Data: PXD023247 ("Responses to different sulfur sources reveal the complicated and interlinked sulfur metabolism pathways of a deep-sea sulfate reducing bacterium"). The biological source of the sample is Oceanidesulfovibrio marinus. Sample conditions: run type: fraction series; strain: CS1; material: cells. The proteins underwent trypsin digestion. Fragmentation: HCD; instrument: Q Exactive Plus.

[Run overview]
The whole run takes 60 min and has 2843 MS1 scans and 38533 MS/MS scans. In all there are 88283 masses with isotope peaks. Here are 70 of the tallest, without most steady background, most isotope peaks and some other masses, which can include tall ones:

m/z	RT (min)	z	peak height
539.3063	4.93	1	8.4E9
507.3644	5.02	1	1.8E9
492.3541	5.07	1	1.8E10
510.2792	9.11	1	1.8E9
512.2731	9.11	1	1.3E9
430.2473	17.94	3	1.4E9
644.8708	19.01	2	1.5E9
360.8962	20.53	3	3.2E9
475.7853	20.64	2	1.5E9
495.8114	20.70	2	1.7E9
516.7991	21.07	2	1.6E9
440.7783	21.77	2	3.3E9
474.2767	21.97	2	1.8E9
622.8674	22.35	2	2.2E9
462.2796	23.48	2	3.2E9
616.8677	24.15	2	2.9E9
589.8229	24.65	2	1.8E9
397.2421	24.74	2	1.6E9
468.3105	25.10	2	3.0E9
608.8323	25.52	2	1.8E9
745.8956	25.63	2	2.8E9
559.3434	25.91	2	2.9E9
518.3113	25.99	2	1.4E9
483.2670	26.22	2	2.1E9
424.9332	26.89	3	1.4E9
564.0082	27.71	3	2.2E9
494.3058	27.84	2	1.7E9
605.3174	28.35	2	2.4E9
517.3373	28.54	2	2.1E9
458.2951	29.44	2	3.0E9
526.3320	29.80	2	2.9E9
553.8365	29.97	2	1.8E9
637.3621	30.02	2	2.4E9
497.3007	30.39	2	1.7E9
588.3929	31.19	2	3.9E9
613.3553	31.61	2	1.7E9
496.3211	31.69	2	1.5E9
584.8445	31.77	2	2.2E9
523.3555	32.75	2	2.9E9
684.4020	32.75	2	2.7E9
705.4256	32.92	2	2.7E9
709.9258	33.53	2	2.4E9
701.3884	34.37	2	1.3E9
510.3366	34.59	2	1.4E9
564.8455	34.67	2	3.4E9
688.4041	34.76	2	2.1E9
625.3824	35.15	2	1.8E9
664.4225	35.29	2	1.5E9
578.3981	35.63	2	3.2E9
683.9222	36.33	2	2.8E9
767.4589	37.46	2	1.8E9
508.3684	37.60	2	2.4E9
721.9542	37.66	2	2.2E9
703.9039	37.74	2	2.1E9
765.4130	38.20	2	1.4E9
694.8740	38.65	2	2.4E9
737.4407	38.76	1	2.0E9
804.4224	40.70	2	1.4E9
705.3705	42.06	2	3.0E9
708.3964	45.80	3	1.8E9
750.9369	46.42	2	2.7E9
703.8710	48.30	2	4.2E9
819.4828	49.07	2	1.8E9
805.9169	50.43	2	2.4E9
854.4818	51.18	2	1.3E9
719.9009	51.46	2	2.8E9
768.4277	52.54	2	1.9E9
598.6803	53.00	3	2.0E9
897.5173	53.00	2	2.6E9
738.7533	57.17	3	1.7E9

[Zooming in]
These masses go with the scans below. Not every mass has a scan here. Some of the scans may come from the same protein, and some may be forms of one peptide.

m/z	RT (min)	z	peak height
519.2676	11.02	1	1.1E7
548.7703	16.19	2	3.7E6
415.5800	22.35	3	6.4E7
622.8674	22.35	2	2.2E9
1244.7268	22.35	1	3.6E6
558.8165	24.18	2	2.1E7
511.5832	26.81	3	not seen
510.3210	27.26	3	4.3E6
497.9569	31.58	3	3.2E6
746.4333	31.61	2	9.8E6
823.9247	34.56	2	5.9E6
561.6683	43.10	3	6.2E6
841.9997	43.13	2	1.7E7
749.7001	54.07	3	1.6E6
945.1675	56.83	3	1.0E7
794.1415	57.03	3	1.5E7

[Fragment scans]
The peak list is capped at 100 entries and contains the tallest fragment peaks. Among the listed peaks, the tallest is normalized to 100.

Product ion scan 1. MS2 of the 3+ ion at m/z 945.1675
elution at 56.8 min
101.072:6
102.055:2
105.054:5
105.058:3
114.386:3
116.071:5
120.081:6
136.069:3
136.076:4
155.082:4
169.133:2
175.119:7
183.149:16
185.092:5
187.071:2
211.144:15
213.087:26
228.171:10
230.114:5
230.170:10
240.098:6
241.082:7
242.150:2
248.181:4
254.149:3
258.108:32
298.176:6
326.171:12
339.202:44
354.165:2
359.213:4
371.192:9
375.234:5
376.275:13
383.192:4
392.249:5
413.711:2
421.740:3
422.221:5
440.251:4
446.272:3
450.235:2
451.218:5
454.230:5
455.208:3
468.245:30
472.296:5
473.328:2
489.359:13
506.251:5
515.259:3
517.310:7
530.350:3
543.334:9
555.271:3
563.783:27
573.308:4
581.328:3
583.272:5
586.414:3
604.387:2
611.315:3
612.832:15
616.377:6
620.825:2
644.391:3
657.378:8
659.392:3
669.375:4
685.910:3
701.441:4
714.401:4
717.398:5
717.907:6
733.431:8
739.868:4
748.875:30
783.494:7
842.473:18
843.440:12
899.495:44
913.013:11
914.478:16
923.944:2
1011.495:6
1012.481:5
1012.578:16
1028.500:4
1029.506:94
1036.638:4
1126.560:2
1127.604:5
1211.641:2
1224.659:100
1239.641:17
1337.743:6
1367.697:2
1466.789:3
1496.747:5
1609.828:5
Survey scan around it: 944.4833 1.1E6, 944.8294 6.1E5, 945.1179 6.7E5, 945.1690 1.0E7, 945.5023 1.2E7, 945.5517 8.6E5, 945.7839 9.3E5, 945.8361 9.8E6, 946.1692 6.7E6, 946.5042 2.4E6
Matches:
1. [+229.1629]-ELANGEADPLQELPDIGPEVAASLR: near certain
From: DNA ligase (ligA, A0ABX6ND56)
Explained peaks:
- Imm-Q, 101.072
- Imm-E, 102.055
- int. GP, 155.082
- y1, 175.119
- int. PL-CO, 183.149
- int. DP-CO, 185.092
- int. GE, 187.071
- int. PL, 211.144
- int. DP, 213.087
- int. AAS, 230.114
- cleaved tag, 230.170
- int. QE-H2O, 240.098
- int. LQ, 242.150
- int. QE, 258.108
- int. DPL, 326.171
- int. PLQ, 339.202
- b1, 359.213
- int. LQE, 371.192
- y3, 375.234
- int. PDIG, 383.192
- y8++, 421.740
- y4, 446.272
- int. DPLQ, 454.230
- int. PLQE, 468.245
- b2, 472.296
- y5, 517.310
- b3, 543.334
- int. PLQEL, 581.328
- y12++, 612.832
- y6, 616.377
- b4, 657.378
- y13++, 669.375
- b5, 714.401
- y8, 842.473
- b6, 843.440
- y9, 899.495
- b7, 914.478
- b8-H2O, 1011.495
- b8-NH3, 1012.481
- y10, 1012.578
- b8, 1029.506
- b9, 1126.560
- y11, 1127.604
- a10, 1211.641
- y12, 1224.659
- b10, 1239.641
- y13, 1337.743
- b11, 1367.697
- y14, 1466.789
- b12, 1496.747
- b13, 1609.828

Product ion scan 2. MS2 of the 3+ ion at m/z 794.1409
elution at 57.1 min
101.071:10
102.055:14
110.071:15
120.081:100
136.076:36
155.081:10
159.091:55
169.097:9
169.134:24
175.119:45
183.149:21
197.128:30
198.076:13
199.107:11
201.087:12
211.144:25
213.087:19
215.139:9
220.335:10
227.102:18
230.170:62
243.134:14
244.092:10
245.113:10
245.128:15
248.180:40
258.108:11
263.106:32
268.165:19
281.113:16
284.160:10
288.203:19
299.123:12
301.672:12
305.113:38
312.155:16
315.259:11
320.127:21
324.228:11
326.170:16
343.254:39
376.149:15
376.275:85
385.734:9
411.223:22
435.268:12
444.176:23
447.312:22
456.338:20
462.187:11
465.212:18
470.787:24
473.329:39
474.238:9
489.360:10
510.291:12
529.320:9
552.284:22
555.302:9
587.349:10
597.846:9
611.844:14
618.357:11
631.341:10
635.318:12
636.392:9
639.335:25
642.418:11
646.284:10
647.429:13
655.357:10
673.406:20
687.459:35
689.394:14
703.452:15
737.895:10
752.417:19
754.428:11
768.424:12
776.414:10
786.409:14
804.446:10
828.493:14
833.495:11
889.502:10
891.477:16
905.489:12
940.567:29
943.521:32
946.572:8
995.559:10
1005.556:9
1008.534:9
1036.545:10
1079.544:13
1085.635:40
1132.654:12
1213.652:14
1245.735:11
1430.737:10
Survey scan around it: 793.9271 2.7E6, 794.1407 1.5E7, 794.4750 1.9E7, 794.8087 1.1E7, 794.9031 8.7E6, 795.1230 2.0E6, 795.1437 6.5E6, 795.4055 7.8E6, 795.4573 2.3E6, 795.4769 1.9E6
Matches:
1. [+229.1629]-TGALTPVAILEPVSLAGVTVSR: very likely
From: DNA ligase (ligA, A0ABX6ND56)
Explained peaks:
- Imm-E, 102.055
- y1, 175.119
- cleaved tag, 230.170
- y6, 618.357
- b5, 673.406
- y7, 689.394
- y9, 889.502
- b8, 940.567
- y11, 1085.635

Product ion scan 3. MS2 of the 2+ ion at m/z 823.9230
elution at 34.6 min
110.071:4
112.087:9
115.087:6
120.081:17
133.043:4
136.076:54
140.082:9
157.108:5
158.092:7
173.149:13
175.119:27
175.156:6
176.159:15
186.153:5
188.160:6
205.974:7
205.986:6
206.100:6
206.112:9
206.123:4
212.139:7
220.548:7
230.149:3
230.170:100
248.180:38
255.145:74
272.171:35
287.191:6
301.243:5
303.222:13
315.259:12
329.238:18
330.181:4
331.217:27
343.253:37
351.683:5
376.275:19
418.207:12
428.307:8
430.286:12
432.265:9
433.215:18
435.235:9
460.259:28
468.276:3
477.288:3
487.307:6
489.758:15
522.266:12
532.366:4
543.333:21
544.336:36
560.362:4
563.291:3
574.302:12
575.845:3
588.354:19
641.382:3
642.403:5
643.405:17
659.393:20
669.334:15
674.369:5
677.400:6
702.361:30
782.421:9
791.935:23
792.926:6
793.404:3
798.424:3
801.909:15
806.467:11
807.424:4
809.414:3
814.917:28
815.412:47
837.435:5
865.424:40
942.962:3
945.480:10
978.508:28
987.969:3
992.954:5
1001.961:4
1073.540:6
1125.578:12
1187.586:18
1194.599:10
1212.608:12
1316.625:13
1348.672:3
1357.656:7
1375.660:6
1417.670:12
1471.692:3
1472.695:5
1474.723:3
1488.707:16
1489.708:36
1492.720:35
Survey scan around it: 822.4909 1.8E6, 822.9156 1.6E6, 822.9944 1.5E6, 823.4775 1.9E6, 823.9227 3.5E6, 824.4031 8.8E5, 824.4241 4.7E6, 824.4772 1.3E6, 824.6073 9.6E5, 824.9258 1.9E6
Matches:
1. [+229.1629]-TENQYIFSYPR: near certain
From: histidine kinase (E8L03_10945, A0ABX6NIA2)
Explained peaks:
- Imm-R-NH3, 112.087
- Imm-F, 120.081
- Imm-Y, 136.076
- y1-H2O, 157.108
- y1-NH3, 158.092
- y1, 175.119
- cleaved tag, 230.170
- y2-NH3, 255.145
- y2, 272.171
- a1, 303.222
- b1, 331.217
- y3-NH3, 418.207
- a2, 432.265
- y3, 435.235
- b2, 460.259
- y4, 522.266
- b3, 574.302
- y5, 669.334
- a4, 674.369
- b4, 702.361
- y6, 782.421
- precursor-H2O++, 814.917
- precursor-NH3++, 815.412
- a5, 837.435
- b5, 865.424
- y7, 945.480
- b6, 978.508
- y8, 1073.540
- b7, 1125.578
- y9, 1187.586
- b8-H2O, 1194.599
- b8, 1212.608
- y10, 1316.625
- b9-H2O, 1357.656
- b9, 1375.660

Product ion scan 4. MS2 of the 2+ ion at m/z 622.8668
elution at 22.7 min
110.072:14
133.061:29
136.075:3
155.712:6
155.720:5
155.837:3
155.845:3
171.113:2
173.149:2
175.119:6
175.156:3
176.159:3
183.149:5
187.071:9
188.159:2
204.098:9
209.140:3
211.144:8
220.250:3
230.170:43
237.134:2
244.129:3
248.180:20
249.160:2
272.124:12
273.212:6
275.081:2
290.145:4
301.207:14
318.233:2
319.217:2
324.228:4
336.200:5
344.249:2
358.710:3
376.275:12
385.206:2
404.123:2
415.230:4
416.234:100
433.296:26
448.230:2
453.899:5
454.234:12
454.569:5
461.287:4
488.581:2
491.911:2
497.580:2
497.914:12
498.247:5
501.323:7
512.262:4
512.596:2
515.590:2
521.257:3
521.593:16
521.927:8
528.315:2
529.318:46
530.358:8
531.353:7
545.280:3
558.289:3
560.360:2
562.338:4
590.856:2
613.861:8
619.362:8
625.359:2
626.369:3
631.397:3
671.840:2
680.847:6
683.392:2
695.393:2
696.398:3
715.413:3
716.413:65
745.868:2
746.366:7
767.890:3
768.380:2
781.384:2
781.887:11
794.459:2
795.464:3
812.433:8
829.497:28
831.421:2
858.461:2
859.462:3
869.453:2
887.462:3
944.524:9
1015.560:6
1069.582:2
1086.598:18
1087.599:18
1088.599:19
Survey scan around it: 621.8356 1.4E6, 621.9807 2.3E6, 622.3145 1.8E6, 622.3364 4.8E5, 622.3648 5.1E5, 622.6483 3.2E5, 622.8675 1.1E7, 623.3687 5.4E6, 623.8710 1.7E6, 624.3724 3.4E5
Matches:
1. [+229.1629]-LEGPGEGK[+229.1629]: very likely
From: DUF4340 domain-containing protein (E8L03_16265, A0ABX6NL71)
Explained peaks:
- cleaved tag, 230.170
- y5++, 358.710
- y1, 376.275
- y2, 433.296
- a3, 501.323
- b3, 529.318
- y3, 562.338
- precursor-H2O++, 613.861
- y4, 619.362
- b4, 626.369
- b5, 683.392
- y5, 716.413
- b6, 812.433
- b7, 869.453

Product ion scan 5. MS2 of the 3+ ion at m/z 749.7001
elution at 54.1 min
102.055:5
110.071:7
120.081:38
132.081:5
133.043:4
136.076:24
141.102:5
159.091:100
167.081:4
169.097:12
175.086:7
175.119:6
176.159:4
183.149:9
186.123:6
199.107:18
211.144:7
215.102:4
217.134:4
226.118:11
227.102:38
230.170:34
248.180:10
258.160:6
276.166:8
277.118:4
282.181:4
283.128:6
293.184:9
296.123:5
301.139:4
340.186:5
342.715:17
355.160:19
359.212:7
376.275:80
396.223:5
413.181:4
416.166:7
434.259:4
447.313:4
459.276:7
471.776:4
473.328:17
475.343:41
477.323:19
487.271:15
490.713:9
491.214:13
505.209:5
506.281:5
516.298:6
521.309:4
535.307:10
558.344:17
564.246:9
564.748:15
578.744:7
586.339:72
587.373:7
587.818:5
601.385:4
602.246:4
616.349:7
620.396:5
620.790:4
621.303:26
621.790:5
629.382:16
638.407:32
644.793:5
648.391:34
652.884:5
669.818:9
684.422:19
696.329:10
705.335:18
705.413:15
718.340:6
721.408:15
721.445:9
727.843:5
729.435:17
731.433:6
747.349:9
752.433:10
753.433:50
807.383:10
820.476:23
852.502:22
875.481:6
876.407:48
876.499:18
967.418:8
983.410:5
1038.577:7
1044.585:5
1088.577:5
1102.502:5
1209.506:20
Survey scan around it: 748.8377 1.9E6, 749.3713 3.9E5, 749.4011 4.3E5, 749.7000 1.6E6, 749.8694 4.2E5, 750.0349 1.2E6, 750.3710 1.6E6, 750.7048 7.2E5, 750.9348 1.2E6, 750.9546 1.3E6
Matches: unknown

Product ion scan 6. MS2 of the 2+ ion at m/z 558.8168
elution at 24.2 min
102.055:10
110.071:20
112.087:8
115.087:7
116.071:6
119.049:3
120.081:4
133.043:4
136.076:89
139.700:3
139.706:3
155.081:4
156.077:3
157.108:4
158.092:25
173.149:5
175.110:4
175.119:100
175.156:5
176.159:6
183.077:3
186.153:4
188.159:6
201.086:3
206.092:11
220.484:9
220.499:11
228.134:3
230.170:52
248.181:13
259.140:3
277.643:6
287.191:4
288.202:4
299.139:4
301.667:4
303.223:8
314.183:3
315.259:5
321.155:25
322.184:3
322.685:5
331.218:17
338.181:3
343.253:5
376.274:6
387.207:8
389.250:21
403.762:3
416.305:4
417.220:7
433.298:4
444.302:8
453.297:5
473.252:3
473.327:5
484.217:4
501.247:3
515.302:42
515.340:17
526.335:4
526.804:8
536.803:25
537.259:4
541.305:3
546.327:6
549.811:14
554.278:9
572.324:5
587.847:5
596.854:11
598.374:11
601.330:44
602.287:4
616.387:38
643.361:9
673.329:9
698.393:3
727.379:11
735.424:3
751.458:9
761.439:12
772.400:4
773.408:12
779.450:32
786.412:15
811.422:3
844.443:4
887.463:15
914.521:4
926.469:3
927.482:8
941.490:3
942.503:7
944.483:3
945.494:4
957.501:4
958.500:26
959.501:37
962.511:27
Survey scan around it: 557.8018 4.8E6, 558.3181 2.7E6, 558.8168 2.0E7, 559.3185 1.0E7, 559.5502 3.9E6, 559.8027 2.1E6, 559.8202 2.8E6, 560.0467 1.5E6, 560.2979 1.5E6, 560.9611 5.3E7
Matches:
1. [+229.1629]-TLATYYR: near certain
From: DNA ligase (ligA, A0ABX6ND56)
Explained peaks:
- Imm-R-NH3, 112.087
- Imm-Y, 136.076
- y1-H2O, 157.108
- y1-NH3, 158.092
- y1, 175.119
- cleaved tag, 230.170
- a1, 303.223
- y2-NH3, 321.155
- b1, 331.218
- y2, 338.181
- a2, 416.305
- b2, 444.302
- y3-NH3, 484.217
- y3, 501.247
- b3, 515.340
- precursor-H2O++, 549.811
- b4-H2O, 598.374
- y4, 602.287
- b4, 616.387
- y5, 673.329
- a5, 751.458
- b5-H2O, 761.439
- b5, 779.450
- y6, 786.412
- a6, 914.521
- b6, 942.503

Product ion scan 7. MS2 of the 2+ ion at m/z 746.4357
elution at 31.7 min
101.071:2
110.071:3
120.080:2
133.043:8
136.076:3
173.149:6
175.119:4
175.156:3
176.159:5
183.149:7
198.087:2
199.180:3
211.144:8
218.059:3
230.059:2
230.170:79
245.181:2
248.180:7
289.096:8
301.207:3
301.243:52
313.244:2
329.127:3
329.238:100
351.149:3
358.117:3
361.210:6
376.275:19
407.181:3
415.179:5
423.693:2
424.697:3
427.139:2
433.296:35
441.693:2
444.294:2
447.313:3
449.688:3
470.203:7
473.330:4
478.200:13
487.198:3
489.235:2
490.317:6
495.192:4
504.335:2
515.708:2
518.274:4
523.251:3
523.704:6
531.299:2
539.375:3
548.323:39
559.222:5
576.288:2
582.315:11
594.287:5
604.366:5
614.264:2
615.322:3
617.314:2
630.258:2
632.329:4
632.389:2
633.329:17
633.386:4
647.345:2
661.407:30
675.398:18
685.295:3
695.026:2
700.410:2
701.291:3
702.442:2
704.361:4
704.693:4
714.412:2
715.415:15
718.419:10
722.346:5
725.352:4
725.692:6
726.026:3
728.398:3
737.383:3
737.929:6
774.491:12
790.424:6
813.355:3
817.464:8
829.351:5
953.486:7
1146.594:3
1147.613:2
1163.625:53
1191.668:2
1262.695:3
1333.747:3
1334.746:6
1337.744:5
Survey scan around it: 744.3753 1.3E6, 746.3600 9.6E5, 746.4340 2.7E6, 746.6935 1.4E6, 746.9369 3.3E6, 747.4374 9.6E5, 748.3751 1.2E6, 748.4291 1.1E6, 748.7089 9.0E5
Matches:
1. [+229.1629]-VPLYDANNK[+229.1629]: near certain
From: histidine kinase (E8L03_10945, A0ABX6NIA2)
Explained peaks:
- Imm-Y, 136.076
- cleaved tag, 230.170
- a1, 301.243
- b1, 329.238
- y1, 376.275
- int. PLYD, 489.235
- y2, 490.317
- b3, 539.375
- y8++, 582.315
- y3, 604.366
- y4, 675.398
- b4, 702.442
- y5, 790.424
- b5, 817.464
- y6, 953.486
- y8-NH3, 1146.594
- y8, 1163.625

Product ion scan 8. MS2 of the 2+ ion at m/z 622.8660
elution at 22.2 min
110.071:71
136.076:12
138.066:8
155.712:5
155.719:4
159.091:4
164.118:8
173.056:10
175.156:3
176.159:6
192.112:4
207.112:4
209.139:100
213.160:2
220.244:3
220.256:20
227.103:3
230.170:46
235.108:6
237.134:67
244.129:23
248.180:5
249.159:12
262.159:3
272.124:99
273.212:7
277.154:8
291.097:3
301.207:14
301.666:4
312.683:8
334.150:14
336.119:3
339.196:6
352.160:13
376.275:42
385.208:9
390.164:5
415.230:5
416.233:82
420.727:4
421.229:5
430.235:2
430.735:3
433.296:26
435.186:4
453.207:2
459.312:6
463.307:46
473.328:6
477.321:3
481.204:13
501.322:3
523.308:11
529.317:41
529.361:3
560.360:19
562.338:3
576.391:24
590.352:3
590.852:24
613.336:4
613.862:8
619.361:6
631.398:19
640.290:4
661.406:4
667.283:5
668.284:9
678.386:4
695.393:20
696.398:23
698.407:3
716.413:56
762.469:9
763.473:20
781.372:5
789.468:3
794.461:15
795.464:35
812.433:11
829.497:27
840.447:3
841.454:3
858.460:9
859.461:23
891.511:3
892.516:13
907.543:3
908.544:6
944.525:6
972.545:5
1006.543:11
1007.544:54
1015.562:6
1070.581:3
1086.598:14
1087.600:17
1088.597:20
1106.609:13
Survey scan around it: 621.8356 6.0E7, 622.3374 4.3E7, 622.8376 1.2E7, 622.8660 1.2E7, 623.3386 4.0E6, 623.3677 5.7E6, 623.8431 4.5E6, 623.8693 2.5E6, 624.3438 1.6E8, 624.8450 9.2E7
The same precursor as scan 4. The peaks in common include that scan's b3, b6, y1, y2, y3, y4 and y5.
Matches:
1. [+229.1629]-LEGPGEGK[+229.1629]: very likely
From: DUF4340 domain-containing protein (E8L03_16265, A0ABX6NL71)
Explained peaks:
- cleaved tag, 230.170
- y1, 376.275
- y2, 433.296
- a3, 501.322
- b3, 529.317
- y3, 562.338
- precursor-H2O++, 613.862
- y4, 619.361
- y5-H2O, 698.407
- y5, 716.413
- b6, 812.433

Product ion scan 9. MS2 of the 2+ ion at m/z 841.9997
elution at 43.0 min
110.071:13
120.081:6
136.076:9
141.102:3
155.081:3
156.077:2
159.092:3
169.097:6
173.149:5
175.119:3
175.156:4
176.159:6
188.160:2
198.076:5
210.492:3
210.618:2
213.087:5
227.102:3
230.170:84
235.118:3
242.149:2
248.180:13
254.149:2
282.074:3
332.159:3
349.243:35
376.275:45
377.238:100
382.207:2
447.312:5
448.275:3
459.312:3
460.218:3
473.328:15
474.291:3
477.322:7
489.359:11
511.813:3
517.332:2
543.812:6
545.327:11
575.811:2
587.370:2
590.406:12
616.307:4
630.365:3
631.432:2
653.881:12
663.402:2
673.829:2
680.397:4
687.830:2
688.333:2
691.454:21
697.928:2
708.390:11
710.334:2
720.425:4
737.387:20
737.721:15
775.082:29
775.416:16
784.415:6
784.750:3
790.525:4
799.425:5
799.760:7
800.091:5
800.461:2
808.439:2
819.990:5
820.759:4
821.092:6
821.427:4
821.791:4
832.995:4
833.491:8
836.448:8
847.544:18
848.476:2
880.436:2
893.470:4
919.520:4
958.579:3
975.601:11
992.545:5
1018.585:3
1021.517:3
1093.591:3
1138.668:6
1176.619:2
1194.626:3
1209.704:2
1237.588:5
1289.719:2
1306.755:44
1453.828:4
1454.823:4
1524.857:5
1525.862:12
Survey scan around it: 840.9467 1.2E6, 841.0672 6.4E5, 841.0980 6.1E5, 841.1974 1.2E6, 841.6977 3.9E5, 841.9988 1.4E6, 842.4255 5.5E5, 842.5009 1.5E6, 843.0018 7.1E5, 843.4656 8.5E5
Matches:
1. [+229.1629]-FPAYQGVTTLK[+229.1629]: near certain
From: DNA ligase (ligA, A0ABX6ND56)
Explained peaks:
- Imm-F, 120.081
- Imm-Y, 136.076
- int. PA-CO, 141.102
- int. PA, 169.097
- cleaved tag, 230.170
- int. PAY, 332.159
- a1, 349.243
- y1, 376.275
- b1, 377.238
- int. PAYQ, 460.218
- b2, 474.291
- y2, 489.359
- a3, 517.332
- b3, 545.327
- y3, 590.406
- int. PAYQGV, 616.307
- y10++, 653.881
- a4, 680.397
- y4, 691.454
- b4, 708.390
- y5, 790.525
- precursor-H2O++, 832.995
- precursor-NH3++, 833.491
- b5, 836.448
- y6, 847.544
- b6, 893.470
- y7-NH3, 958.579
- y7, 975.601
- b7, 992.545
- b8, 1093.591
- y8, 1138.668
- b9-H2O, 1176.619
- b9, 1194.626
- y9, 1209.704
- y10, 1306.755

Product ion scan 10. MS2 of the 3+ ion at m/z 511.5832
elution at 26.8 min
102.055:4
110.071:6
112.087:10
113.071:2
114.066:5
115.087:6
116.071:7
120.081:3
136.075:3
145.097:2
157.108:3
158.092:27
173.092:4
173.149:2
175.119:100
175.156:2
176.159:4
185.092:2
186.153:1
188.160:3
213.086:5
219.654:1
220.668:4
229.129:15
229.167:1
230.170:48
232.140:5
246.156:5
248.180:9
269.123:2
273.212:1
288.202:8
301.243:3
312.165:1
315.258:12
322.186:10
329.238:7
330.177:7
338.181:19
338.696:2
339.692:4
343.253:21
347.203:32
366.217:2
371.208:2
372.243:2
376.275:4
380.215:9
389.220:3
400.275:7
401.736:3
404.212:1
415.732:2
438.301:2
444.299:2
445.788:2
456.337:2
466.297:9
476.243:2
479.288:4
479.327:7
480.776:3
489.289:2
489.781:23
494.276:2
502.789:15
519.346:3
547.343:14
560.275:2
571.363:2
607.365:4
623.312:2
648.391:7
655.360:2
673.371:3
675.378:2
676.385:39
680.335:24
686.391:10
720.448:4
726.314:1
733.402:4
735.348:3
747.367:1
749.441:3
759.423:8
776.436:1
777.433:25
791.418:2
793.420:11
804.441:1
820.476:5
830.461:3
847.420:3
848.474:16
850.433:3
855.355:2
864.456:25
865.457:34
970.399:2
Matches: no reliable match
Part of the spectrum fits: [+229.1629]-LGFETAR/2 at m/z 511.80, with y1 175.119, y2 246.156, y3 347.203, b2 400.275, y4 476.243, b3 547.343, y5 623.312, b4 676.385, y6 680.335, b5 777.433, b6 848.474

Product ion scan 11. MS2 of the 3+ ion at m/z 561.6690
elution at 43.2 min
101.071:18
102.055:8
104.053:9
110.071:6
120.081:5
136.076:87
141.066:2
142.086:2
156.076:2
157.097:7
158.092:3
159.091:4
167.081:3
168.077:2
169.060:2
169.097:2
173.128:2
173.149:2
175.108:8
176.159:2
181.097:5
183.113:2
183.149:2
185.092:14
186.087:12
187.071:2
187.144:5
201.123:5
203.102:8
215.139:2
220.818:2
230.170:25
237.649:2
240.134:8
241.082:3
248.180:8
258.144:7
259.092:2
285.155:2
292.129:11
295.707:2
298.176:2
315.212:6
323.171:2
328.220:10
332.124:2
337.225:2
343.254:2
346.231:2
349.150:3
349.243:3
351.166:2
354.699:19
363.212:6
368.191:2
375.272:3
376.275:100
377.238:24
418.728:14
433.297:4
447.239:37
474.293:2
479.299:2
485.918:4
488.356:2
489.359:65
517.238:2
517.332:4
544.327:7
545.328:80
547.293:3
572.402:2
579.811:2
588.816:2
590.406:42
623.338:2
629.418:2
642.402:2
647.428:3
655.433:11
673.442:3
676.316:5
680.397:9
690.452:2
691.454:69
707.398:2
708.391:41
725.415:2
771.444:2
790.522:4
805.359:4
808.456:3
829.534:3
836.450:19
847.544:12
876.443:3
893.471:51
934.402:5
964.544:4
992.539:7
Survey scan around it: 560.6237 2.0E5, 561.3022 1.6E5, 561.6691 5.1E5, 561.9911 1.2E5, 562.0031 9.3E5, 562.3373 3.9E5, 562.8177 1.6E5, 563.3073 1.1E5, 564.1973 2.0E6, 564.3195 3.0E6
The same neutral mass as scan 9, in a different charge state and at about the same time. The peaks in common include that scan's b6, b7, y1, y2, y3, y4, y5 and y6.
Matches:
1. [+229.1629]-FPAYQGVTTLK[+229.1629]: near certain
From: DNA ligase (ligA, A0ABX6ND56)
Explained peaks:
- Imm-Q, 101.071
- Imm-F, 120.081
- Imm-Y, 136.076
- int. GV, 157.097
- int. QG-CO, 158.092
- int. PA, 169.097
- int. VT-CO, 173.128
- int. TT-CO, 175.108
- int. VT-H2O, 183.113
- int. TT-H2O, 185.092
- int. QG, 186.087
- int. TL-CO, 187.144
- int. VT, 201.123
- int. TT, 203.102
- int. TL, 215.139
- cleaved tag, 230.170
- int. GVT-H2O, 240.134
- int. GVT, 258.144
- int. QGV, 285.155
- int. YQ, 292.129
- y3++, 295.707
- y4-H2O++, 337.225
- y4++, 346.231
- int. YQG, 349.150
- a1, 349.243
- y1, 376.275
- b1, 377.238
- b2, 474.293
- y7-H2O++, 479.299
- y2, 489.359
- int. PAYQG, 517.238
- a3, 517.332
- b3, 545.328
- y3-H2O, 572.402
- y3, 590.406
- y4-H2O, 673.442
- a4, 680.397
- y4, 691.454
- b4, 708.391
- y5, 790.522
- a5, 808.456
- y6-H2O, 829.534
- b5, 836.450
- y6, 847.544
- b6-NH3, 876.443
- b6, 893.471
- a7, 964.544
- b7, 992.539

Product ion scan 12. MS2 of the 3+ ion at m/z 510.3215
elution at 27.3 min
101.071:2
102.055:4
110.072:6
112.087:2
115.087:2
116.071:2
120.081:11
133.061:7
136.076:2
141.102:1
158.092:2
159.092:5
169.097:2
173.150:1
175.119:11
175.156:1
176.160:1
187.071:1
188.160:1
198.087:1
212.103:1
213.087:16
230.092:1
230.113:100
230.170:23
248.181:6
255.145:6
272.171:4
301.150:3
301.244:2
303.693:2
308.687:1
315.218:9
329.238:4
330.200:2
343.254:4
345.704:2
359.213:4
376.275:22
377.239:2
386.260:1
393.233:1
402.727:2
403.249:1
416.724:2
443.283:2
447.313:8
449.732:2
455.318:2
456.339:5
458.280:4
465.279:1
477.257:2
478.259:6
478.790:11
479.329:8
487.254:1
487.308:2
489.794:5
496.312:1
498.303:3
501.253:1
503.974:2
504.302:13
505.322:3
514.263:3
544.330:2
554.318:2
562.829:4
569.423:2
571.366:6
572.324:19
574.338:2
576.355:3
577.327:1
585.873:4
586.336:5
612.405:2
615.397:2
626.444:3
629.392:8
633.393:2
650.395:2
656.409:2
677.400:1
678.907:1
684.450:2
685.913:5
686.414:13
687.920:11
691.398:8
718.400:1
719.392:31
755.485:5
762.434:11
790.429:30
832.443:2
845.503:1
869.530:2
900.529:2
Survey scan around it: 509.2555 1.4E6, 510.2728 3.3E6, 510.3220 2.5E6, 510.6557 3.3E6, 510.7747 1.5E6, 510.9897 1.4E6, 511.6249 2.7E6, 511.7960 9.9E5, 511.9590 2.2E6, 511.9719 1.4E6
Matches:
1. [+229.1629]-EVLLSEK[+229.1629]PR: very likely
From: histidine kinase (E8L03_10945, A0ABX6NIA2)
Explained peaks:
- Imm-E, 102.055
- Imm-R-NH3, 112.087
- y1-NH3, 158.092
- y1, 175.119
- cleaved tag, 230.170
- y2-NH3, 255.145
- y2, 272.171
- y3++, 315.218
- b1, 359.213
- b2, 458.280
- b3, 571.366
- y8++, 585.873
- y3-NH3, 612.405
- b7++, 629.392
- b4, 684.450
- y5, 845.503
- b6, 900.529

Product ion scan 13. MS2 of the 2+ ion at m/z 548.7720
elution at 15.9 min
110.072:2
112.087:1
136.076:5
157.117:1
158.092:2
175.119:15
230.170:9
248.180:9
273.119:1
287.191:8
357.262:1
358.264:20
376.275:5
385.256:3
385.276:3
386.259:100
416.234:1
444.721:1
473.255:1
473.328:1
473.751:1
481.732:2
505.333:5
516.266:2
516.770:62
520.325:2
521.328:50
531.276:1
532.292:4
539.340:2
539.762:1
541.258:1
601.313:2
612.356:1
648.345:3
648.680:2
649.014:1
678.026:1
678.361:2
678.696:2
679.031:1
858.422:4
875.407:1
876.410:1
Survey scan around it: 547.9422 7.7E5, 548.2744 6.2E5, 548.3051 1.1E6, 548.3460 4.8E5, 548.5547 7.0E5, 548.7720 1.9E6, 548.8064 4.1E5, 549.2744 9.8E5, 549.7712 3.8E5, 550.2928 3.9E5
Matches:
1. [+229.1629]-GEM[+15.9949]LMDR: long shot
2. [+229.1629]-GEMLM[+15.9949]DR: long shot
Too few site-determining ions to place the modification firmly.
From: DNA ligase (ligA, A0ABX6ND56), if the peptide is right
Explained peaks for the first candidate:
- Imm-R-NH3, 112.087
- y1-NH3, 158.092
- y1, 175.119
- cleaved tag, 230.170
- y2-NH3, 273.119
- b1, 287.191
- b2, 416.234
- y4-H2O, 516.266
- precursor-CH4SO++, 516.770
- precursor-H2O++, 539.762
- b4-CH4SO, 612.356
- b6-CH4SO, 858.422

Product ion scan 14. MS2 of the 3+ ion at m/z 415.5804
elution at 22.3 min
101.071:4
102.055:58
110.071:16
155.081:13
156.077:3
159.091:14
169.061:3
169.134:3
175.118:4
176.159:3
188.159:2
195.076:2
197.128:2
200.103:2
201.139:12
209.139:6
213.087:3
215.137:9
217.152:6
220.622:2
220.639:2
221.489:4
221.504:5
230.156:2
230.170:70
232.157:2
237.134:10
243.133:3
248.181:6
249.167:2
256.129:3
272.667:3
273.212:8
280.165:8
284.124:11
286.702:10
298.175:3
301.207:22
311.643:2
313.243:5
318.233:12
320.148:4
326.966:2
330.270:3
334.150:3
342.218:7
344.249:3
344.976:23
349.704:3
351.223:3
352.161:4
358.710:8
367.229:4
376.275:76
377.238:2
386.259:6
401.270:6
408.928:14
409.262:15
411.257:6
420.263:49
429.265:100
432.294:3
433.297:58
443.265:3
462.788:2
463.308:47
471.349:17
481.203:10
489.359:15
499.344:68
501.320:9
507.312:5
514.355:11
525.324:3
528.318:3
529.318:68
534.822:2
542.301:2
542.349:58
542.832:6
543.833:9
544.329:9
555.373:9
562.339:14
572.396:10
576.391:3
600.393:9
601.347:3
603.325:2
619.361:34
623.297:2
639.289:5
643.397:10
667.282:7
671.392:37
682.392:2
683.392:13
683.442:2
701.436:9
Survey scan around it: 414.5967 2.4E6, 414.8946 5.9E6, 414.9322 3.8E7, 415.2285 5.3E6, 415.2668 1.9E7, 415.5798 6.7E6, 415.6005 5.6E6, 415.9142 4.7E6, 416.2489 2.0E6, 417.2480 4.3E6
The same neutral mass as scan 4, in a different charge state and at about the same time. Recurring here: that scan's b3, b5, y1, y2, y3, y4 and y5++.
Matches:
1. [+229.1629]-LEGPGEGK[+229.1629]: near certain
From: DUF4340 domain-containing protein (E8L03_16265, A0ABX6NL71)
Explained peaks:
- Imm-E, 102.055
- y2++, 217.152
- cleaved tag, 230.170
- y3-H2O++, 272.667
- int. EGP, 284.124
- y5-H2O++, 349.704
- y5++, 358.710
- y1, 376.275
- y2, 433.297
- a3, 501.320
- b3, 529.318
- y3-H2O, 544.329
- y3, 562.339
- y4-H2O, 601.347
- y4, 619.361
- b5, 683.392

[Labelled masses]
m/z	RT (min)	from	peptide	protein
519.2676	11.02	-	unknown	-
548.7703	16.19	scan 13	[+229.1629]-GEM[+15.9949]LMDR (only a guess)	ligA, if the peptide is right
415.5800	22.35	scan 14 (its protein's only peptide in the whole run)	[+229.1629]-LEGPGEGK[+229.1629]	DUF4340 domain-containing protein (A0ABX6NL71) (rests on one peptide)
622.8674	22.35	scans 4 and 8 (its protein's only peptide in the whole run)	[+229.1629]-LEGPGEGK[+229.1629]	DUF4340 domain-containing protein (A0ABX6NL71) (rests on one peptide)
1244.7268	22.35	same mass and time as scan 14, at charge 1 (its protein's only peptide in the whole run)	[+229.1629]-LEGPGEGK[+229.1629]	DUF4340 domain-containing protein (A0ABX6NL71) (rests on one peptide)
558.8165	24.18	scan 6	[+229.1629]-TLATYYR	ligA
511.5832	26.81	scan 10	unknown	-
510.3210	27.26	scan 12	[+229.1629]-EVLLSEK[+229.1629]PR	histidine kinase (A0ABX6NIA2)
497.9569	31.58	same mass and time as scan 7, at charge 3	[+229.1629]-VPLYDANNK[+229.1629]	histidine kinase (A0ABX6NIA2)
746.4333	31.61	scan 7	[+229.1629]-VPLYDANNK[+229.1629]	histidine kinase (A0ABX6NIA2)
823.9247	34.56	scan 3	[+229.1629]-TENQYIFSYPR	histidine kinase (A0ABX6NIA2)
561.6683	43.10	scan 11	[+229.1629]-FPAYQGVTTLK[+229.1629]	ligA
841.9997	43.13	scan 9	[+229.1629]-FPAYQGVTTLK[+229.1629]	ligA
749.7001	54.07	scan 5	unknown	-
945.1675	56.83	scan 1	[+229.1629]-ELANGEADPLQELPDIGPEVAASLR	ligA
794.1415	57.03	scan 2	[+229.1629]-TGALTPVAILEPVSLAGVTVSR	ligA

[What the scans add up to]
- Scans 1, 2, 6, 9 and 11: 4 peptides of DNA ligase (ligA, A0ABX6ND56). These scans cover residues 331-341, 350-371, 542-548 and 560-584 of its 696 residues. Scan 13 may belong here too.
- Scans 3, 7 and 12: 3 peptides of histidine kinase (E8L03_10945, A0ABX6NIA2). These scans cover residues 308-318, 451-459 and 481-489 of its 885 residues.